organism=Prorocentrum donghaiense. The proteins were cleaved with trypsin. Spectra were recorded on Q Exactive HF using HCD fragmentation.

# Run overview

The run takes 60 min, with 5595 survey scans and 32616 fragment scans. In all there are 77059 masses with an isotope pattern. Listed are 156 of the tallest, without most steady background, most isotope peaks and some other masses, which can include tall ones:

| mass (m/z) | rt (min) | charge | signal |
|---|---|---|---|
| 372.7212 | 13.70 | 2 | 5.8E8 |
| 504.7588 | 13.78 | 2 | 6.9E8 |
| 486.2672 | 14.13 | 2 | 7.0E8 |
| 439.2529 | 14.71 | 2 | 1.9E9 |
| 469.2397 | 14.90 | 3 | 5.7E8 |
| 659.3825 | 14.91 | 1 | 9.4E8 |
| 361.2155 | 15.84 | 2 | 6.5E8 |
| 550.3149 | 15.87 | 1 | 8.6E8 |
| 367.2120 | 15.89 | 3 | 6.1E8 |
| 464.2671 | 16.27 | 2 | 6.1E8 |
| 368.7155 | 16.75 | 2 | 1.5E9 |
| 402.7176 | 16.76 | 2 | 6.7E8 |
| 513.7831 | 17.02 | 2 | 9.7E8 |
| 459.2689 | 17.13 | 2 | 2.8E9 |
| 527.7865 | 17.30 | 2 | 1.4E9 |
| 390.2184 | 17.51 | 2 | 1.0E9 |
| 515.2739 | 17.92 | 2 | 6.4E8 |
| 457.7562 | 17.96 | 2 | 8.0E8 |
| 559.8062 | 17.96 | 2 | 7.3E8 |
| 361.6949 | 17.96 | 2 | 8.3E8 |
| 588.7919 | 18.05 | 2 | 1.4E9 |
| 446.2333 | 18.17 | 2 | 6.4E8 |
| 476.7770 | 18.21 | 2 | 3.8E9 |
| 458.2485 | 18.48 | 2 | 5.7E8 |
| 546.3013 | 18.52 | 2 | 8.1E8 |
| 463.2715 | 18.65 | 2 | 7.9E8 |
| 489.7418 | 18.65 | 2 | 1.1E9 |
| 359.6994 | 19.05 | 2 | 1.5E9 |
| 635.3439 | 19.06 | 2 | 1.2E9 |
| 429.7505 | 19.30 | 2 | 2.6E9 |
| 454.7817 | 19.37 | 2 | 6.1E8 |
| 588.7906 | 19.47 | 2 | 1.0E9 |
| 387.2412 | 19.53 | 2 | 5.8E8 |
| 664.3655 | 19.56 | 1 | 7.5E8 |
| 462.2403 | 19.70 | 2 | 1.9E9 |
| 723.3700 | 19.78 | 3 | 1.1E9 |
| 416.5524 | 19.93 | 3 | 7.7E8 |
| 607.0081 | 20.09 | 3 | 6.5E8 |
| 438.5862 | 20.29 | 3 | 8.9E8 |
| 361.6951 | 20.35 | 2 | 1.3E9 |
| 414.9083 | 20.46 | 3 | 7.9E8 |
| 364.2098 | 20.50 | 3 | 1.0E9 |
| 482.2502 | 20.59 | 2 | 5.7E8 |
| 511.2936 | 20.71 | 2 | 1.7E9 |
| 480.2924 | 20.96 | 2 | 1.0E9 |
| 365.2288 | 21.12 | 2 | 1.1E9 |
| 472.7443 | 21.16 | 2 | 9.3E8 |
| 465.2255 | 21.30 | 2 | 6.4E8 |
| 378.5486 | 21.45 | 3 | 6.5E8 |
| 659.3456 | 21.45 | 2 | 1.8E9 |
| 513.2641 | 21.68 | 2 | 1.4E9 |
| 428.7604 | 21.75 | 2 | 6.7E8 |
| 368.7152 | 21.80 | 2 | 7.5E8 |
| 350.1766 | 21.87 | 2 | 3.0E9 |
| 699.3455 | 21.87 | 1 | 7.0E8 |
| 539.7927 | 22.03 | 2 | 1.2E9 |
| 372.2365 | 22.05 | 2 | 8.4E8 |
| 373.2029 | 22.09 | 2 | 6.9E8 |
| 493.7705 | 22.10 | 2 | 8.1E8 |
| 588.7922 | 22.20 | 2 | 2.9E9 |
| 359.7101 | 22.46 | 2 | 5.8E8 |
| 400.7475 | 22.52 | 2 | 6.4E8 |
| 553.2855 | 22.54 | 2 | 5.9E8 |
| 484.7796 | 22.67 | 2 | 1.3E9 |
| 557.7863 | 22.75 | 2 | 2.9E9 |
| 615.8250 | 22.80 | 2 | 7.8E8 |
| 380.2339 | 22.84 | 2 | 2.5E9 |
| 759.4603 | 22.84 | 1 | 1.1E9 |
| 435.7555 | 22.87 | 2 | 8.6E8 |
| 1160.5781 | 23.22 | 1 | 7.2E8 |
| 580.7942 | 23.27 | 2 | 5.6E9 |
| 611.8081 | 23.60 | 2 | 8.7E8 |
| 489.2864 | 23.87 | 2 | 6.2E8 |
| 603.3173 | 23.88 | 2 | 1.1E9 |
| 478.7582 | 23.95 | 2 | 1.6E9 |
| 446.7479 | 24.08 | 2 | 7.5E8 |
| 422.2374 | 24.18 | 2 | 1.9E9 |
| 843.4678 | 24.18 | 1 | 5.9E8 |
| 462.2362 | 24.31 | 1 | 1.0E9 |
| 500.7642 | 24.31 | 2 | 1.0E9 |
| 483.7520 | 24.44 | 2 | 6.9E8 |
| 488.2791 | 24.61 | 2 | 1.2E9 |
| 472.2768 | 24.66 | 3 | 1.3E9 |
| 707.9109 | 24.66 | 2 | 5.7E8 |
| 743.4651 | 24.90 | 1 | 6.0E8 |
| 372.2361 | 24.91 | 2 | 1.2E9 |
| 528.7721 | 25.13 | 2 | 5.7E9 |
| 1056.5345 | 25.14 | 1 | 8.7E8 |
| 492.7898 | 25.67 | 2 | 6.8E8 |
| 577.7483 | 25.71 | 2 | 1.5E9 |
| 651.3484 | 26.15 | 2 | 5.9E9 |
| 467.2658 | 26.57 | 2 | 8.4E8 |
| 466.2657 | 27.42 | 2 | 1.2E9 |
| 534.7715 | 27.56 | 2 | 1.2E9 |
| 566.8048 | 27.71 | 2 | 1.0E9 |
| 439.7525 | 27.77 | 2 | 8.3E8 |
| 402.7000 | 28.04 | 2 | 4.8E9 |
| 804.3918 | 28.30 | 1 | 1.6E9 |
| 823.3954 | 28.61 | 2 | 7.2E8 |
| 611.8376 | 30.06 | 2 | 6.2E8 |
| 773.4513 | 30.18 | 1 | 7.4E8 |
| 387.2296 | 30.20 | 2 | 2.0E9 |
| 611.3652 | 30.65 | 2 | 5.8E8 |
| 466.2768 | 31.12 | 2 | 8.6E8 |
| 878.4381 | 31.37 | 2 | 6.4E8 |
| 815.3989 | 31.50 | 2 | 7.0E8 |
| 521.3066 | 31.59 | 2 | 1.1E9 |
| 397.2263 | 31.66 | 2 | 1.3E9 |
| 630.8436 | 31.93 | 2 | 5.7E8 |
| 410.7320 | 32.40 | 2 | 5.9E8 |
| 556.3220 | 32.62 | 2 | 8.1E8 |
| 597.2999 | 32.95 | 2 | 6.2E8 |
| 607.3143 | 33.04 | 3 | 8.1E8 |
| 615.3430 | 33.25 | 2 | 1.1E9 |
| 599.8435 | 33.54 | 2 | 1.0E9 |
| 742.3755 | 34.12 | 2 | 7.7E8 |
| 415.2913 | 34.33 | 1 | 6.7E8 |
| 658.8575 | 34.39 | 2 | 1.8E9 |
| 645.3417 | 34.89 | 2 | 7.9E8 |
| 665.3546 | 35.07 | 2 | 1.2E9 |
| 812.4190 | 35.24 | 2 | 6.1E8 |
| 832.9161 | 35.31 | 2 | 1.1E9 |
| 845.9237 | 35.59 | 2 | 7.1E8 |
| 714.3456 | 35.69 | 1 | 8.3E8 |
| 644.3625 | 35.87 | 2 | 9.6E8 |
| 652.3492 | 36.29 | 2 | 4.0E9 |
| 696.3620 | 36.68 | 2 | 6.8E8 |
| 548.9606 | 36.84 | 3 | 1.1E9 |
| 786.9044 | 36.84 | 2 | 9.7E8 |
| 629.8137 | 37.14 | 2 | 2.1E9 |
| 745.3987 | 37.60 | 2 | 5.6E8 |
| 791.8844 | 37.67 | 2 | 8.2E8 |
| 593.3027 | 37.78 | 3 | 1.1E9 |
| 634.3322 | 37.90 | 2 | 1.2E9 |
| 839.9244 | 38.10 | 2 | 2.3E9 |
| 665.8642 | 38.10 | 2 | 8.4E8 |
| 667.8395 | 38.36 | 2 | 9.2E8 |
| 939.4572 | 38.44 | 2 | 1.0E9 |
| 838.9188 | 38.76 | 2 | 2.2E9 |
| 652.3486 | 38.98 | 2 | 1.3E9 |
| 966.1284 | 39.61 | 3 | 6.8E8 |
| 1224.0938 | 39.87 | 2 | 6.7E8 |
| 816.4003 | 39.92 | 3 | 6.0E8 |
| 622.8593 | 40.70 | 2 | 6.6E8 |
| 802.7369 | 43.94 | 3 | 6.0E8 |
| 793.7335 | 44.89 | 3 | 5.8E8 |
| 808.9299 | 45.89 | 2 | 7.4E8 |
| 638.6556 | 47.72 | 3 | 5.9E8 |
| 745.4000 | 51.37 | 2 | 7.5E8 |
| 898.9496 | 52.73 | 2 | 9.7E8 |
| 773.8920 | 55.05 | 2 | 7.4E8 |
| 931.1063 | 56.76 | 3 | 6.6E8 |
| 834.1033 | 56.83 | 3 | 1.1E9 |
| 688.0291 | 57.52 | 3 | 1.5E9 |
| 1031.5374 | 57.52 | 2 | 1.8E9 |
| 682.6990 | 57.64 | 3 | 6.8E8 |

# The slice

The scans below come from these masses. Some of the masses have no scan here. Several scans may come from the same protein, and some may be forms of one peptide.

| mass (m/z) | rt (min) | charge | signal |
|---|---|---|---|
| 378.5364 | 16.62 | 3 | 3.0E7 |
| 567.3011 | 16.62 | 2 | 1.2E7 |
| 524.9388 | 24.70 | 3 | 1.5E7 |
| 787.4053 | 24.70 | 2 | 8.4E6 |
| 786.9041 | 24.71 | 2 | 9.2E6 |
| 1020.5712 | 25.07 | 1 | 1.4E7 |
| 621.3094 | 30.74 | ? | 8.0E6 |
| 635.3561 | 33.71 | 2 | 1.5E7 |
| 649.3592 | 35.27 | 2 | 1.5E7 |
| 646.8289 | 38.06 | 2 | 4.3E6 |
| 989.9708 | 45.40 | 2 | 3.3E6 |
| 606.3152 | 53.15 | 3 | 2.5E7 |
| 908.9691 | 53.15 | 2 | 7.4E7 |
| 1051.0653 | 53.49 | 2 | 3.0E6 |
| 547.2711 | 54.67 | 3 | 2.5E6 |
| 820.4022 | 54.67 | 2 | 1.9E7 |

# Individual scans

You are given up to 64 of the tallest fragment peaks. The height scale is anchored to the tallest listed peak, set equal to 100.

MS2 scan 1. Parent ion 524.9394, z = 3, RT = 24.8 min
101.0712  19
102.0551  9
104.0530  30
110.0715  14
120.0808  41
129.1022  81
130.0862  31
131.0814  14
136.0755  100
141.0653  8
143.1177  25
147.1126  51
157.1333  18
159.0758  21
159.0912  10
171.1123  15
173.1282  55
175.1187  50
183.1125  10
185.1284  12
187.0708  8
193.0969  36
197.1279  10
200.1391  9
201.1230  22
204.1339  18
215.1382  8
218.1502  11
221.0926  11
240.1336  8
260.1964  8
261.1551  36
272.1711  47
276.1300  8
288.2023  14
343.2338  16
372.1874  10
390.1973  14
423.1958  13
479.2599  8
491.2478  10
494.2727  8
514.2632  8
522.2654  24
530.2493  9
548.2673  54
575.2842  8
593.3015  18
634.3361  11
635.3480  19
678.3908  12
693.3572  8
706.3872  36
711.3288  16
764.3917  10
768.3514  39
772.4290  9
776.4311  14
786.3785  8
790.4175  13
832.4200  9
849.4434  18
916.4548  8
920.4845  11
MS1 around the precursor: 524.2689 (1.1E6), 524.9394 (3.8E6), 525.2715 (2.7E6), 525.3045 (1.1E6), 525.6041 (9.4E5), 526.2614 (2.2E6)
Peptide matches: {"LDHGVLAVGYGTEGGK": "firm, 99%"}
From: Cysteine protease (PCOR1329_LOCUS38150, A0ABN9TEK6, Prorocentrum cordatum)
Ion assignments: 102.0551: immonium E | 110.0715: immonium H | 129.1022: y1-H2O | 130.0862: y1-NH3 | 131.0814: y3(2+) | 136.0755: immonium Y | 141.0653: int. GT-H2O | 143.1177: int. AV-CO | 147.1126: y1 | 157.1333: int. LA-CO | 159.0758: int. GT | 171.1123: int. AV | 185.1284: int. LA | 187.0708: int. EG | 193.0969: int. GY-CO | 201.1230: a2 | 204.1339: y2 | 221.0926: int. GY | 261.1551: y3 | 372.1874: y4-H2O | 390.1973: y4 | 423.1958: b4 | 491.2478: y5 | 494.2727: a5 | 522.2654: b5 | 548.2673: y6 | 635.3480: b6 | 678.3908: a7 | 706.3872: b7 | 711.3288: y7 | 768.3514: y8

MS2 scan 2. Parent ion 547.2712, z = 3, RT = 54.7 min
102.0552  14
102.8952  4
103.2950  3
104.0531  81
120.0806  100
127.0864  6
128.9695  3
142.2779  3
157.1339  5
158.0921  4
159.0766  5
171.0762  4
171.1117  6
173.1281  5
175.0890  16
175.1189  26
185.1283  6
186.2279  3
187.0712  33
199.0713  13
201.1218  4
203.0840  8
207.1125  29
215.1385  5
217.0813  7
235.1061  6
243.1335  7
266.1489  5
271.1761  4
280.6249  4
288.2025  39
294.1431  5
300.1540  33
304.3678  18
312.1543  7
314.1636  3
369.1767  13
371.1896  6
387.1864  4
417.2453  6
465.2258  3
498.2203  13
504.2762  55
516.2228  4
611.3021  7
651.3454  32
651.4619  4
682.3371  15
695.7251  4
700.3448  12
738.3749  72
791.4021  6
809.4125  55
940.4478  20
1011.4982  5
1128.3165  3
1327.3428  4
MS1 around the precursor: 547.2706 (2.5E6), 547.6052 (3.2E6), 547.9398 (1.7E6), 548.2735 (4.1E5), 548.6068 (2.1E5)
Peptide matches: {"ESLGELAMASFSELR": "firm, 99%"}
From: Protein translocase subunit SecA (PCOR1329_LOCUS45000, A0ABN9U4H7, Prorocentrum cordatum) (or a close relative)
Ion assignments: 102.0552: a1 | 104.0531: immonium M | 120.0806: immonium F | 157.1339: int. LA-CO | 158.0921: y1-NH3 | 159.0766: int. AS | 171.1117: int. LG | 173.1281: int. SL-CO | 175.0890: int. AM-CO | 175.1189: y1 | 185.1283: int. LA | 187.0712: int. GE | 199.0713: b2-H2O | 201.1218: int. SL | 203.0840: int. AM | 207.1125: int. SF-CO | 215.1385: int. EL-CO | 217.0813: b2 | 235.1061: int. SF | 243.1335: int. EL | 271.1761: y2-NH3 | 288.2025: y2 | 300.1540: int. LGE | 312.1543: b3-H2O | 369.1767: b4-H2O | 371.1896: int. GELA | 387.1864: b4 | 417.2453: y3 | 498.2203: b5-H2O | 504.2762: y4 | 516.2228: b5 | 611.3021: b6-H2O | 651.3454: y5 | 682.3371: b7-H2O | 700.3448: b7 | 738.3749: y6 | 791.4021: y7-H2O | 809.4125: y7 | 940.4478: y8 | 1011.4982: y9

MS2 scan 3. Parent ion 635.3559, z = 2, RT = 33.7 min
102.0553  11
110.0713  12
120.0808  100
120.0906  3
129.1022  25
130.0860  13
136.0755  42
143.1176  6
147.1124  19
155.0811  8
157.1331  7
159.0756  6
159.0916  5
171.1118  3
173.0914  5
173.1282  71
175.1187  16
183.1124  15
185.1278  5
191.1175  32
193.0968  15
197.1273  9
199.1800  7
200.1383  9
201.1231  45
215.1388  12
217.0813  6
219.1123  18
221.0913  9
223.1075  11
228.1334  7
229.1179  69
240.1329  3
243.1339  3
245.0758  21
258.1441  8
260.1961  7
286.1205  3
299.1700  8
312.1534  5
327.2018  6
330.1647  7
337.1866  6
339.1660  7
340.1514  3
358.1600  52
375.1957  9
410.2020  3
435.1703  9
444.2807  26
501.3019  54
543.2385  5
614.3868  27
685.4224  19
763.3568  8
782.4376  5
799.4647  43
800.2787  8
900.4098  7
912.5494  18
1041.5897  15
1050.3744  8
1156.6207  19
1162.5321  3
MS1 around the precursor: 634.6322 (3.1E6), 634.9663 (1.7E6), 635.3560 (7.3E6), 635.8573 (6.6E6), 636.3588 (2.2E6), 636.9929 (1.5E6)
Peptide matches: unidentified

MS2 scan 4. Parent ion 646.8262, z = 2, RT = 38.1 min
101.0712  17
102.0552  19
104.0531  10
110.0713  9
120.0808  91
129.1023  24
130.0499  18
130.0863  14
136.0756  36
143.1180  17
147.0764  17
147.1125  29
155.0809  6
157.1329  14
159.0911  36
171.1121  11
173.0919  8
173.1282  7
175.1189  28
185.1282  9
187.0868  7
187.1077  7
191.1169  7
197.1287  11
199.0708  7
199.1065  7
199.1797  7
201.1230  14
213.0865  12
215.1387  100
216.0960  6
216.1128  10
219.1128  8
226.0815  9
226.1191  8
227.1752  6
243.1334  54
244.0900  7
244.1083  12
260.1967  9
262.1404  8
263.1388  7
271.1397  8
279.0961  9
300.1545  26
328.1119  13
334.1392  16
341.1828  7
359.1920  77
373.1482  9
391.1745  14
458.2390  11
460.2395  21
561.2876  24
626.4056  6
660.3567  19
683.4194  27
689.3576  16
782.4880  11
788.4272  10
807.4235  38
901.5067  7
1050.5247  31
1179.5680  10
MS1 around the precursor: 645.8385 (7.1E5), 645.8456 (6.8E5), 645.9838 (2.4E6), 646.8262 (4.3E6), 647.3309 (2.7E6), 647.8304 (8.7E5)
Peptide matches: {"IEGWFVTTPDK": "good, 90%"}
From: CSD domain-containing protein (PCOR1329_LOCUS890, A0ABN9PD03, Prorocentrum cordatum)
Ion assignments: 102.0552: immonium E | 120.0808: immonium F | 129.1023: y1-H2O | 130.0863: y1-NH3 | 147.1125: y1 | 159.0911: immonium W | 171.1121: int. TP-CO | 173.1282: int. VT-CO | 199.1065: int. TP | 201.1230: int. VT | 213.0865: int. PD | 215.1387: a2 | 216.1128: int. GW-CO | 243.1334: b2 | 244.1083: int. GW | 262.1404: y2 | 300.1545: b3 | 341.1828: y3-H2O | 359.1920: y3 | 373.1482: int. EGW | 391.1745: int. GWF | 460.2395: y4 | 561.2876: y5 | 660.3567: y6 | 807.4235: y7 | 1050.5247: y9 | 1179.5680: y10

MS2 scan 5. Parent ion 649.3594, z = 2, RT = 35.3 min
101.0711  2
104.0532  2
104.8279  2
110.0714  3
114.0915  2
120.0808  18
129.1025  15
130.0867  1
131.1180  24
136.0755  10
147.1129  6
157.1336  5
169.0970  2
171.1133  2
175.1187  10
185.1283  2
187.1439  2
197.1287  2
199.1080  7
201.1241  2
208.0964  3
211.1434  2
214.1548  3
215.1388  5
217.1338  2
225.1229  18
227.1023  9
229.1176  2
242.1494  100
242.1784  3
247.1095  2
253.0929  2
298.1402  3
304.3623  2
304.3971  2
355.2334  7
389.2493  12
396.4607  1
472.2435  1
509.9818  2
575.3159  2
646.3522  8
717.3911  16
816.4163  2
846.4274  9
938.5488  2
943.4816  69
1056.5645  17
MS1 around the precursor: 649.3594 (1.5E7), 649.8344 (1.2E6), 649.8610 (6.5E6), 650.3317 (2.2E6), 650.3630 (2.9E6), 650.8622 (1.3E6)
Peptide matches: {"LQLPEAAADTLR": "firm, 99%"}
From: Peptidylprolyl isomerase (PCOR1329_LOCUS58001, A0ABN9VJY9, Prorocentrum cordatum)
Ion assignments: 101.0711: immonium Q | 175.1187: y1 | 187.1439: int. TL-CO | 197.1287: int. TL-H2O | 199.1080: int. PE-CO | 211.1434: int. LP | 214.1548: a2 | 215.1388: int. TL | 225.1229: b2-NH3 | 227.1023: int. PE | 242.1494: b2 | 298.1402: int. PEA | 355.2334: b3 | 389.2493: y3 | 472.2435: y9(2+) | 575.3159: y5 | 646.3522: y6 | 717.3911: y7 | 846.4274: y8 | 943.4816: y9 | 1056.5645: y10

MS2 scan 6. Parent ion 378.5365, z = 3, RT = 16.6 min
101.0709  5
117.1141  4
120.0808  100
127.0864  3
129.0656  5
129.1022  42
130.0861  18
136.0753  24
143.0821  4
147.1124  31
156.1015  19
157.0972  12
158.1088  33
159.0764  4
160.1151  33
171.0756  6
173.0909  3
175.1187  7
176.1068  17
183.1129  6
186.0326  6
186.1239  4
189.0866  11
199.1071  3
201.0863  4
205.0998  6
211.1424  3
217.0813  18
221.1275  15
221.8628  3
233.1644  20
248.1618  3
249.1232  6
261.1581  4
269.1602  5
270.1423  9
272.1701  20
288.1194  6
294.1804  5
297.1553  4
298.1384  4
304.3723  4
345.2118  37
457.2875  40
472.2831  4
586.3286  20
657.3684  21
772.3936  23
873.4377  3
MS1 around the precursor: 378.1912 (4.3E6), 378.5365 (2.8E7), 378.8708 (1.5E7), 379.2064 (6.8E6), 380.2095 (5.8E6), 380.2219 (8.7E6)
Peptide matches: {"IFTDAEGKPR": "firm, 99%"}
From: CSD domain-containing protein (PCOR1329_LOCUS890, A0ABN9PD03, Prorocentrum cordatum)
Ion assignments: 120.0808: immonium F | 175.1187: y1 | 233.1644: a2 | 261.1581: b2 | 272.1701: y2 | 288.1194: int. TDA | 457.2875: y4 | 586.3286: y5 | 657.3684: y6 | 772.3936: y7 | 873.4377: y8

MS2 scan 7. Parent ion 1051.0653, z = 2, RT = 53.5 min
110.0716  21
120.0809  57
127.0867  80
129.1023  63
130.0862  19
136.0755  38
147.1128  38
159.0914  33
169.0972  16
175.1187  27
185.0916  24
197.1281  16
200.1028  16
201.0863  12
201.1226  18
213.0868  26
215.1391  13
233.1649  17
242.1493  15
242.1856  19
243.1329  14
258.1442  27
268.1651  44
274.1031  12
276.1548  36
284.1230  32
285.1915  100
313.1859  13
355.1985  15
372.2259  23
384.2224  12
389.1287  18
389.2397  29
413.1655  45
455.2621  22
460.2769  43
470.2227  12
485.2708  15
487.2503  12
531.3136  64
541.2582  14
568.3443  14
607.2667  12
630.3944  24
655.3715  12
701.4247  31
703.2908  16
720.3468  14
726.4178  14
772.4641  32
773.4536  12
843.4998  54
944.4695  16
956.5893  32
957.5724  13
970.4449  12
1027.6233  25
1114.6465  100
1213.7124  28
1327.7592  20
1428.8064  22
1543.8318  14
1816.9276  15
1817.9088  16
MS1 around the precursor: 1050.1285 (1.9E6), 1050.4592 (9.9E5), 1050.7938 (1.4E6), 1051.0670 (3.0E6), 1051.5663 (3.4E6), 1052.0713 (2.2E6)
Peptide matches: {"LK[Carbamyl]SDADTNVSALAAAVAAIEK": "fair, 80%", "[Carbamyl]-LKSDADTNVSALAAAVAAIEK": "speculative, 5%"}
From: Uncharacterized protein (PCOR1329_LOCUS77234, A0ABN9XJH1, Prorocentrum cordatum)
Ion assignments (best match): 129.1023: y1-H2O | 130.0862: y1-NH3 | 147.1128: y1 | 215.1391: int. IE-CO | 242.1493: int. AAV | 243.1329: int. IE | 258.1442: y2-H2O | 268.1651: b2-NH3 | 274.1031: int. SDA | 276.1548: y2 | 285.1915: b2 | 313.1859: int. AAAV | 355.1985: b3-NH3 | 372.2259: b3 | 389.1287: int. SDAD | 389.2397: y3 | 460.2769: y4 | 470.2227: b4-NH3 | 487.2503: b4 | 531.3136: y5 | 541.2582: b5-NH3 | 655.3715: y14-H2O(2+) | 701.4247: y7 | 772.4641: y8 | 843.4998: y9 | 956.5893: y10 | 970.4449: b9-NH3 | 1027.6233: y11 | 1114.6465: y12 | 1213.7124: y13 | 1327.7592: y14 | 1428.8064: y15 | 1543.8318: y16 | 1816.9276: y19

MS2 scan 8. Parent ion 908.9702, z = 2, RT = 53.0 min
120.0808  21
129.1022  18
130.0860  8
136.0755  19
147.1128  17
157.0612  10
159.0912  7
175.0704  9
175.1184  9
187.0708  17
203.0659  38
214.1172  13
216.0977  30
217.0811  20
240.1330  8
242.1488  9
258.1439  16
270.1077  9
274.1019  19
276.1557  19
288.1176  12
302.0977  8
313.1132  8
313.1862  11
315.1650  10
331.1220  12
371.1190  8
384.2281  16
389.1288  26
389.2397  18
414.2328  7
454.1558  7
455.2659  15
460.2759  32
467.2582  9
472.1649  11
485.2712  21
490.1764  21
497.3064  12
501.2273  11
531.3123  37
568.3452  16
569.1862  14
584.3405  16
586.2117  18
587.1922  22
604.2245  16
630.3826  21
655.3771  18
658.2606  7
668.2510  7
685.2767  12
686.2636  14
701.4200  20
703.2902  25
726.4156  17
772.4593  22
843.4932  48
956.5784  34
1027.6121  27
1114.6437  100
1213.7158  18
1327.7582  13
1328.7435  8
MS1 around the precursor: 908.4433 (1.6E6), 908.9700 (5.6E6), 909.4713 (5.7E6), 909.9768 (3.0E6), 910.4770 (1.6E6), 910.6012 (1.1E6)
Peptide matches: {"SDADTNVSALAAAVAAIEK": "firm, 99%"}
From: Uncharacterized protein (PCOR1329_LOCUS77234, A0ABN9XJH1, Prorocentrum cordatum)
Ion assignments: 129.1022: y1-H2O | 130.0860: y1-NH3 | 147.1128: y1 | 175.0704: a2 | 187.0708: int. DA | 203.0659: b2 | 214.1172: int. NV | 216.0977: int. TN | 217.0811: int. DT | 242.1488: int. AAV | 258.1439: y2-H2O | 270.1077: int. ADT-H2O | 274.1019: b3 | 276.1557: y2 | 288.1176: int. ADT | 302.0977: int. DAD | 313.1132: int. DTN-H2O | 313.1862: int. AAAV | 315.1650: int. TNV | 331.1220: int. DTN | 371.1190: b4-H2O | 389.1288: b4 | 389.2397: y3 | 460.2759: y4 | 472.1649: b5-H2O | 490.1764: b5 | 531.3123: y5 | 586.2117: b6-H2O | 587.1922: b6-NH3 | 604.2245: b6 | 630.3826: y6 | 655.3771: y14-H2O(2+) | 685.2767: b7-H2O | 686.2636: b7-NH3 | 701.4200: y7 | 703.2902: b7 | 772.4593: y8 | 843.4932: y9 | 956.5784: y10 | 1027.6121: y11 | 1114.6437: y12 | 1213.7158: y13 | 1327.7582: y14

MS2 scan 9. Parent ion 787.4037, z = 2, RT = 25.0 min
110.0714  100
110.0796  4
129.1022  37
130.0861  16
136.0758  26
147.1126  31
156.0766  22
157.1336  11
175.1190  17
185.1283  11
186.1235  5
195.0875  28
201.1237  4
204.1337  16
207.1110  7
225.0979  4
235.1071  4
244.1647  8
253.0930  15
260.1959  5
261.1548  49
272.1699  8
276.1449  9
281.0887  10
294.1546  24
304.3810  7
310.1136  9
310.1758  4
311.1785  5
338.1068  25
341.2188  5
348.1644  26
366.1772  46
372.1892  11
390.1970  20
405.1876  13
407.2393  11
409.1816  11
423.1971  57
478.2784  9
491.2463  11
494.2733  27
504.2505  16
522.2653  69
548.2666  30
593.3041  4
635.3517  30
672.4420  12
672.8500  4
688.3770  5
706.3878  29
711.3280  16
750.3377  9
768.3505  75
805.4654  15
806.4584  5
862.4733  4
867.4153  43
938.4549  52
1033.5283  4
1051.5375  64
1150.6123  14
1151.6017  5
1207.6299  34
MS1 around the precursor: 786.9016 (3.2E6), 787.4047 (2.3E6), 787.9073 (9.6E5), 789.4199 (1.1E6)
Peptide matches: {"LDHGVLAVGYGTEGGK at M+1": "firm, 99%"}
From: Cysteine protease (PCOR1329_LOCUS38150, A0ABN9TEK6, Prorocentrum cordatum)
Ion assignments: 110.0714: immonium H | 129.1022: y1-H2O | 130.0861: y1-NH3 | 136.0758: immonium Y | 147.1126: y1 | 157.1336: int. LA-CO | 185.1283: int. LA | 186.1235: y2-H2O | 195.0875: int. HG | 201.1237: a2 | 204.1337: y2 | 225.0979: int. DH-CO | 253.0930: int. DH | 261.1548: y3 | 294.1546: int. HGV | 310.1136: int. DHG | 341.2188: int. GVLA | 348.1644: b3-H2O | 366.1772: b3 | 372.1892: y4-H2O | 390.1970: y4 | 405.1876: b4-H2O | 407.2393: int. HGVL | 409.1816: int. DHGV | 423.1971: b4 | 491.2463: y5 | 494.2733: a5 | 504.2505: b5-H2O | 522.2653: b5 | 548.2666: y6 | 635.3517: b6 | 672.8500: y14(2+) | 688.3770: b7-H2O | 706.3878: b7 | 711.3280: y7 | 750.3377: y8-H2O | 768.3505: y8 | 862.4733: b9 | 867.4153: y9 | 938.4549: y10 | 1033.5283: y11-H2O | 1051.5375: y11 | 1150.6123: y12 | 1207.6299: y13

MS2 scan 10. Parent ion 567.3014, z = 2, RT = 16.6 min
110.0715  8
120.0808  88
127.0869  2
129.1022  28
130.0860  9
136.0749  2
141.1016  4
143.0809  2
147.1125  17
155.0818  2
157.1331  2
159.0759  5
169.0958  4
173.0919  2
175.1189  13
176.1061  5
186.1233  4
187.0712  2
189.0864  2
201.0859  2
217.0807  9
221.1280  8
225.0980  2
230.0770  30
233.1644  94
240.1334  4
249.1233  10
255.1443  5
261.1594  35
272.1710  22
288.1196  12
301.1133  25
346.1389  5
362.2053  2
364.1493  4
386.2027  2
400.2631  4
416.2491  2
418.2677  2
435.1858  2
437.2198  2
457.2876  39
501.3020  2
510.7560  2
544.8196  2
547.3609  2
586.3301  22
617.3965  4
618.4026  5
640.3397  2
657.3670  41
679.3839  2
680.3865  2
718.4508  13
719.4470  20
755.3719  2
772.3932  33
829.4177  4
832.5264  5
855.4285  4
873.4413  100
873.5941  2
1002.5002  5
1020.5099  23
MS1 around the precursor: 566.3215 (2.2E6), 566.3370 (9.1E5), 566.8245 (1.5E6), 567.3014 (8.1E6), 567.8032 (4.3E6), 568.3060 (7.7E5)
The same neutral mass as scan 6, in a different charge state and at about the same time. Shared peaks include scan 6's b2, y1, y2, y4, y5, y6, y7 and y8.
Peptide matches: {"IFTDAEGKPR": "firm, 99%"}
From: CSD domain-containing protein (PCOR1329_LOCUS890, A0ABN9PD03, Prorocentrum cordatum)
Ion assignments: 120.0808: immonium F | 159.0759: int. DA-CO | 173.0919: int. AE-CO | 175.1189: y1 | 186.1233: int. GK | 187.0712: int. DA | 189.0864: int. TD-CO | 201.0859: int. AE | 217.0807: int. TD | 221.1280: int. FT-CO | 233.1644: a2 | 249.1233: int. FT | 255.1443: y2-NH3 | 261.1594: b2 | 272.1710: y2 | 288.1196: int. TDA | 346.1389: int. FTD-H2O | 362.2053: b3 | 364.1493: int. FTD | 386.2027: int. AEGK | 400.2631: y3 | 435.1858: int. FTDA | 437.2198: y8(2+) | 457.2876: y4 | 510.7560: y9(2+) | 586.3301: y5 | 640.3397: y6-NH3 | 657.3670: y6 | 755.3719: y7-NH3 | 772.3932: y7 | 855.4285: y8-H2O | 873.4413: y8 | 1002.5002: y9-H2O | 1020.5099: y9

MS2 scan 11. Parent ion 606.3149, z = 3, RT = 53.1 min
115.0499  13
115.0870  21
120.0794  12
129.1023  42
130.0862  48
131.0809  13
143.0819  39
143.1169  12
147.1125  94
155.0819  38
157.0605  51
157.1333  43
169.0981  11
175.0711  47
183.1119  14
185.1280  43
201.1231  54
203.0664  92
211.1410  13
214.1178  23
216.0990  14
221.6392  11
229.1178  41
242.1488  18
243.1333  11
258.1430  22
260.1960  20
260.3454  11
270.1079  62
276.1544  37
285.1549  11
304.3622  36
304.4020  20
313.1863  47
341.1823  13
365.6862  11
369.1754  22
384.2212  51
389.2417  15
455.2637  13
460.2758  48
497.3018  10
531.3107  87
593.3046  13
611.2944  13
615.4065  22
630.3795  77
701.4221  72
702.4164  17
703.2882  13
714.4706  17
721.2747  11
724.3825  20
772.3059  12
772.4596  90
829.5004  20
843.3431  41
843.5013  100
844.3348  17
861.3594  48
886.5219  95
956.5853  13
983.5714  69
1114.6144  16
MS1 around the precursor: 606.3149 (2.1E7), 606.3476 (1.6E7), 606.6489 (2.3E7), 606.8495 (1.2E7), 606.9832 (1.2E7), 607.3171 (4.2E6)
Same neutral mass as scan 8, in a different charge state and at about the same time. The peaks in common include that scan's y3, y4, y5, y6, y7, y8, y9 and y10.
Peptide matches: {"SDADTNVSALAAAVAAIEK": "firm, 99%"}
From: Uncharacterized protein (PCOR1329_LOCUS77234, A0ABN9XJH1, Prorocentrum cordatum)
Ion assignments: 115.0870: int. AA-CO | 129.1023: y1-H2O | 130.0862: y1-NH3 | 143.0819: int. AA | 147.1125: y1 | 157.1333: int. AL-CO | 175.0711: a2 | 185.1280: int. AL | 203.0664: b2 | 214.1178: int. NV | 216.0990: int. TN | 221.6392: y4-H2O(2+) | 242.1488: int. AAV | 243.1333: int. IE | 258.1430: y2-H2O | 276.1544: y2 | 313.1863: int. AAAV | 389.2417: y3 | 460.2758: y4 | 531.3107: y5 | 630.3795: y6 | 701.4221: y7 | 703.2882: b7 | 772.3059: b8-H2O | 772.4596: y8 | 843.3431: b9-H2O | 843.5013: y9 | 844.3348: b9-NH3 | 861.3594: b9 | 956.5853: y10

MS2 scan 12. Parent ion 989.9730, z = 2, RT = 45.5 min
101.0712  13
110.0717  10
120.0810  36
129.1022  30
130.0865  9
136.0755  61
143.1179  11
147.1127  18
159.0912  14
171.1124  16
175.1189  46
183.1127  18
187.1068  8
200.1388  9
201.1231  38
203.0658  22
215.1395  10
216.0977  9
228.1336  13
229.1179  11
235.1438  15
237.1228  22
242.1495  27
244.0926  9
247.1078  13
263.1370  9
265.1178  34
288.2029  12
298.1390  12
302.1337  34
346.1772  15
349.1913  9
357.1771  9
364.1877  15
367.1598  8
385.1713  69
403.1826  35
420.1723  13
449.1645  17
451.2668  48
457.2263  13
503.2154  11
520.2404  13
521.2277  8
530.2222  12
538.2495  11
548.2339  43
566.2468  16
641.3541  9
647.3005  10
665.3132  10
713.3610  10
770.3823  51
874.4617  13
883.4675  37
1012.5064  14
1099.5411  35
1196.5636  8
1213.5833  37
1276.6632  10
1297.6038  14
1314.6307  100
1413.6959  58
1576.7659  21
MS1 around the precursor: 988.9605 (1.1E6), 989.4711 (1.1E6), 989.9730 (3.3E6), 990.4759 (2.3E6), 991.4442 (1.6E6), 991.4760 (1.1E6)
Peptide matches: {"SDVTYVTNSELGFDYLR": "firm, 99%"}
From: Protein translocase subunit SecA (PCOR1329_LOCUS45000, A0ABN9U4H7, Prorocentrum cordatum)
Ion assignments: 120.0810: immonium F | 136.0755: immonium Y | 143.1179: int. LG-CO | 171.1124: int. LG | 175.1189: y1 | 183.1127: int. VT-H2O | 201.1231: int. VT | 203.0658: b2 | 216.0977: int. TN | 235.1438: int. YV-CO | 237.1228: int. TY-CO | 247.1078: int. TY-H2O | 263.1370: int. YV | 265.1178: int. TY | 288.2029: y2 | 302.1337: b3 | 346.1772: int. VTY-H2O | 364.1877: int. VTY | 385.1713: b4-H2O | 403.1826: b4 | 451.2668: y3 | 538.2495: a5 | 548.2339: b5-H2O | 566.2468: b5 | 647.3005: b6-H2O | 665.3132: b6 | 713.3610: y5 | 770.3823: y6 | 883.4675: y7 | 1012.5064: y8 | 1099.5411: y9 | 1196.5636: y10-NH3 | 1213.5833: y10 | 1297.6038: y11-NH3 | 1314.6307: y11 | 1413.6959: y12 | 1576.7659: y13

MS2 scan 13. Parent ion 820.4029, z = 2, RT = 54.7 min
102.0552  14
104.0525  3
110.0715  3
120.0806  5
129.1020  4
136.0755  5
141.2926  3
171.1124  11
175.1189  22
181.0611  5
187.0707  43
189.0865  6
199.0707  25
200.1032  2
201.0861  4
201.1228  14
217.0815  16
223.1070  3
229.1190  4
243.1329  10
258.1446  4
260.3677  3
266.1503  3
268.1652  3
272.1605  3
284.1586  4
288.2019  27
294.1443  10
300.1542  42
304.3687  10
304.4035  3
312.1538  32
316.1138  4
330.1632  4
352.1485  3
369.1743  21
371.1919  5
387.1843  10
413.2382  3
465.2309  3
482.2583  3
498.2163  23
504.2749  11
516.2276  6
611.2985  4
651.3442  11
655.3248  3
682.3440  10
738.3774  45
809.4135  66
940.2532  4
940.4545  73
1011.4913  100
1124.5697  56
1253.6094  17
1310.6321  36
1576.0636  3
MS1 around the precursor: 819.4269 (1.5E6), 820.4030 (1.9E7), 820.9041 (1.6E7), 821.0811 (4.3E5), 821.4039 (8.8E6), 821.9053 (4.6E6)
Same neutral mass as scan 2, in a different charge state and at about the same time. The peaks in common include that scan's y1, y2, y4, y5, y6, y7, y8 and y9.
Peptide matches: {"ESLGELAMASFSELR": "firm, 99%"}
From: Protein translocase subunit SecA (PCOR1329_LOCUS45000, A0ABN9U4H7, Prorocentrum cordatum) (or a close relative)
Ion assignments: 102.0552: a1 | 104.0525: immonium M | 120.0806: immonium F | 171.1124: int. LG | 175.1189: y1 | 187.0707: int. GE | 189.0865: a2 | 199.0707: b2-H2O | 201.1228: int. SL | 217.0815: b2 | 243.1329: int. EL | 258.1446: int. SLG | 288.2019: y2 | 300.1542: int. LGE | 312.1538: b3-H2O | 330.1632: b3 | 369.1743: b4-H2O | 371.1919: int. GELA | 387.1843: b4 | 413.2382: int. LGEL | 498.2163: b5-H2O | 504.2749: y4 | 516.2276: b5 | 611.2985: b6-H2O | 651.3442: y5 | 682.3440: b7-H2O | 738.3774: y6 | 809.4135: y7 | 940.4545: y8 | 1011.4913: y9 | 1124.5697: y10 | 1253.6094: y11 | 1310.6321: y12

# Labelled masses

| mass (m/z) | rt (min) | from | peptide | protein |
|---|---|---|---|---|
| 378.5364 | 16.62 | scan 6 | IFTDAEGKPR | CSD domain-containing protein (A0ABN9PD03) |
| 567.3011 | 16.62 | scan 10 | IFTDAEGKPR | CSD domain-containing protein (A0ABN9PD03) |
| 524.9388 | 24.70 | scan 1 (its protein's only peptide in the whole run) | LDHGVLAVGYGTEGGK | Cysteine protease (A0ABN9TEK6) (rests on one peptide) |
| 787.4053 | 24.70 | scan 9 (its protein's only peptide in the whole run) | LDHGVLAVGYGTEGGK at M+1 | Cysteine protease (A0ABN9TEK6) (rests on one peptide) |
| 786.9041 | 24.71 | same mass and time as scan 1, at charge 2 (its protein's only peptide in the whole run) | LDHGVLAVGYGTEGGK | Cysteine protease (A0ABN9TEK6) (rests on one peptide) |
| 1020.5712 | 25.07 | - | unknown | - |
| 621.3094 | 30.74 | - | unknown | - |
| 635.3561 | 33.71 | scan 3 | unknown | - |
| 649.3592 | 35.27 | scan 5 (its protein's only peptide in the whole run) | LQLPEAAADTLR | Peptidylprolyl isomerase (A0ABN9VJY9) (rests on one peptide) |
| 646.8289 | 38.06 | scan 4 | IEGWFVTTPDK | CSD domain-containing protein (A0ABN9PD03) |
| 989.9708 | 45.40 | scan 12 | SDVTYVTNSELGFDYLR | Protein translocase subunit SecA (A0ABN9U4H7) |
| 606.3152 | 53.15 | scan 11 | SDADTNVSALAAAVAAIEK | Uncharacterized protein (A0ABN9XJH1) |
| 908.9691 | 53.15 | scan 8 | SDADTNVSALAAAVAAIEK | Uncharacterized protein (A0ABN9XJH1) |
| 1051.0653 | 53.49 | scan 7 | LK[Carbamyl]SDADTNVSALAAAVAAIEK (site uncertain) | Uncharacterized protein (A0ABN9XJH1) |
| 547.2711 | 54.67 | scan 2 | ESLGELAMASFSELR | Protein translocase subunit SecA (A0ABN9U4H7) (or a close relative) |
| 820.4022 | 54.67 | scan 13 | ESLGELAMASFSELR | Protein translocase subunit SecA (A0ABN9U4H7) (or a close relative) |

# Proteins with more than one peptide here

- Scans 2, 12 and 13: 2 peptides of Protein translocase subunit SecA (PCOR1329_LOCUS45000, A0ABN9U4H7, Prorocentrum cordatum). These scans cover residues 486-502 and 1313-1327 of its 1501 residues. 1 of the peptides could also come from a close relative.
- Scans 4, 6 and 10: 2 peptides of CSD domain-containing protein (PCOR1329_LOCUS890, A0ABN9PD03, Prorocentrum cordatum). These scans cover residues 70-80 and 404-413 of its 417 residues.
- Scans 7, 8 and 11: 2 peptides of Uncharacterized protein (PCOR1329_LOCUS77234, A0ABN9XJH1, Prorocentrum cordatum). These scans cover residues 134-154 of its 331 residues.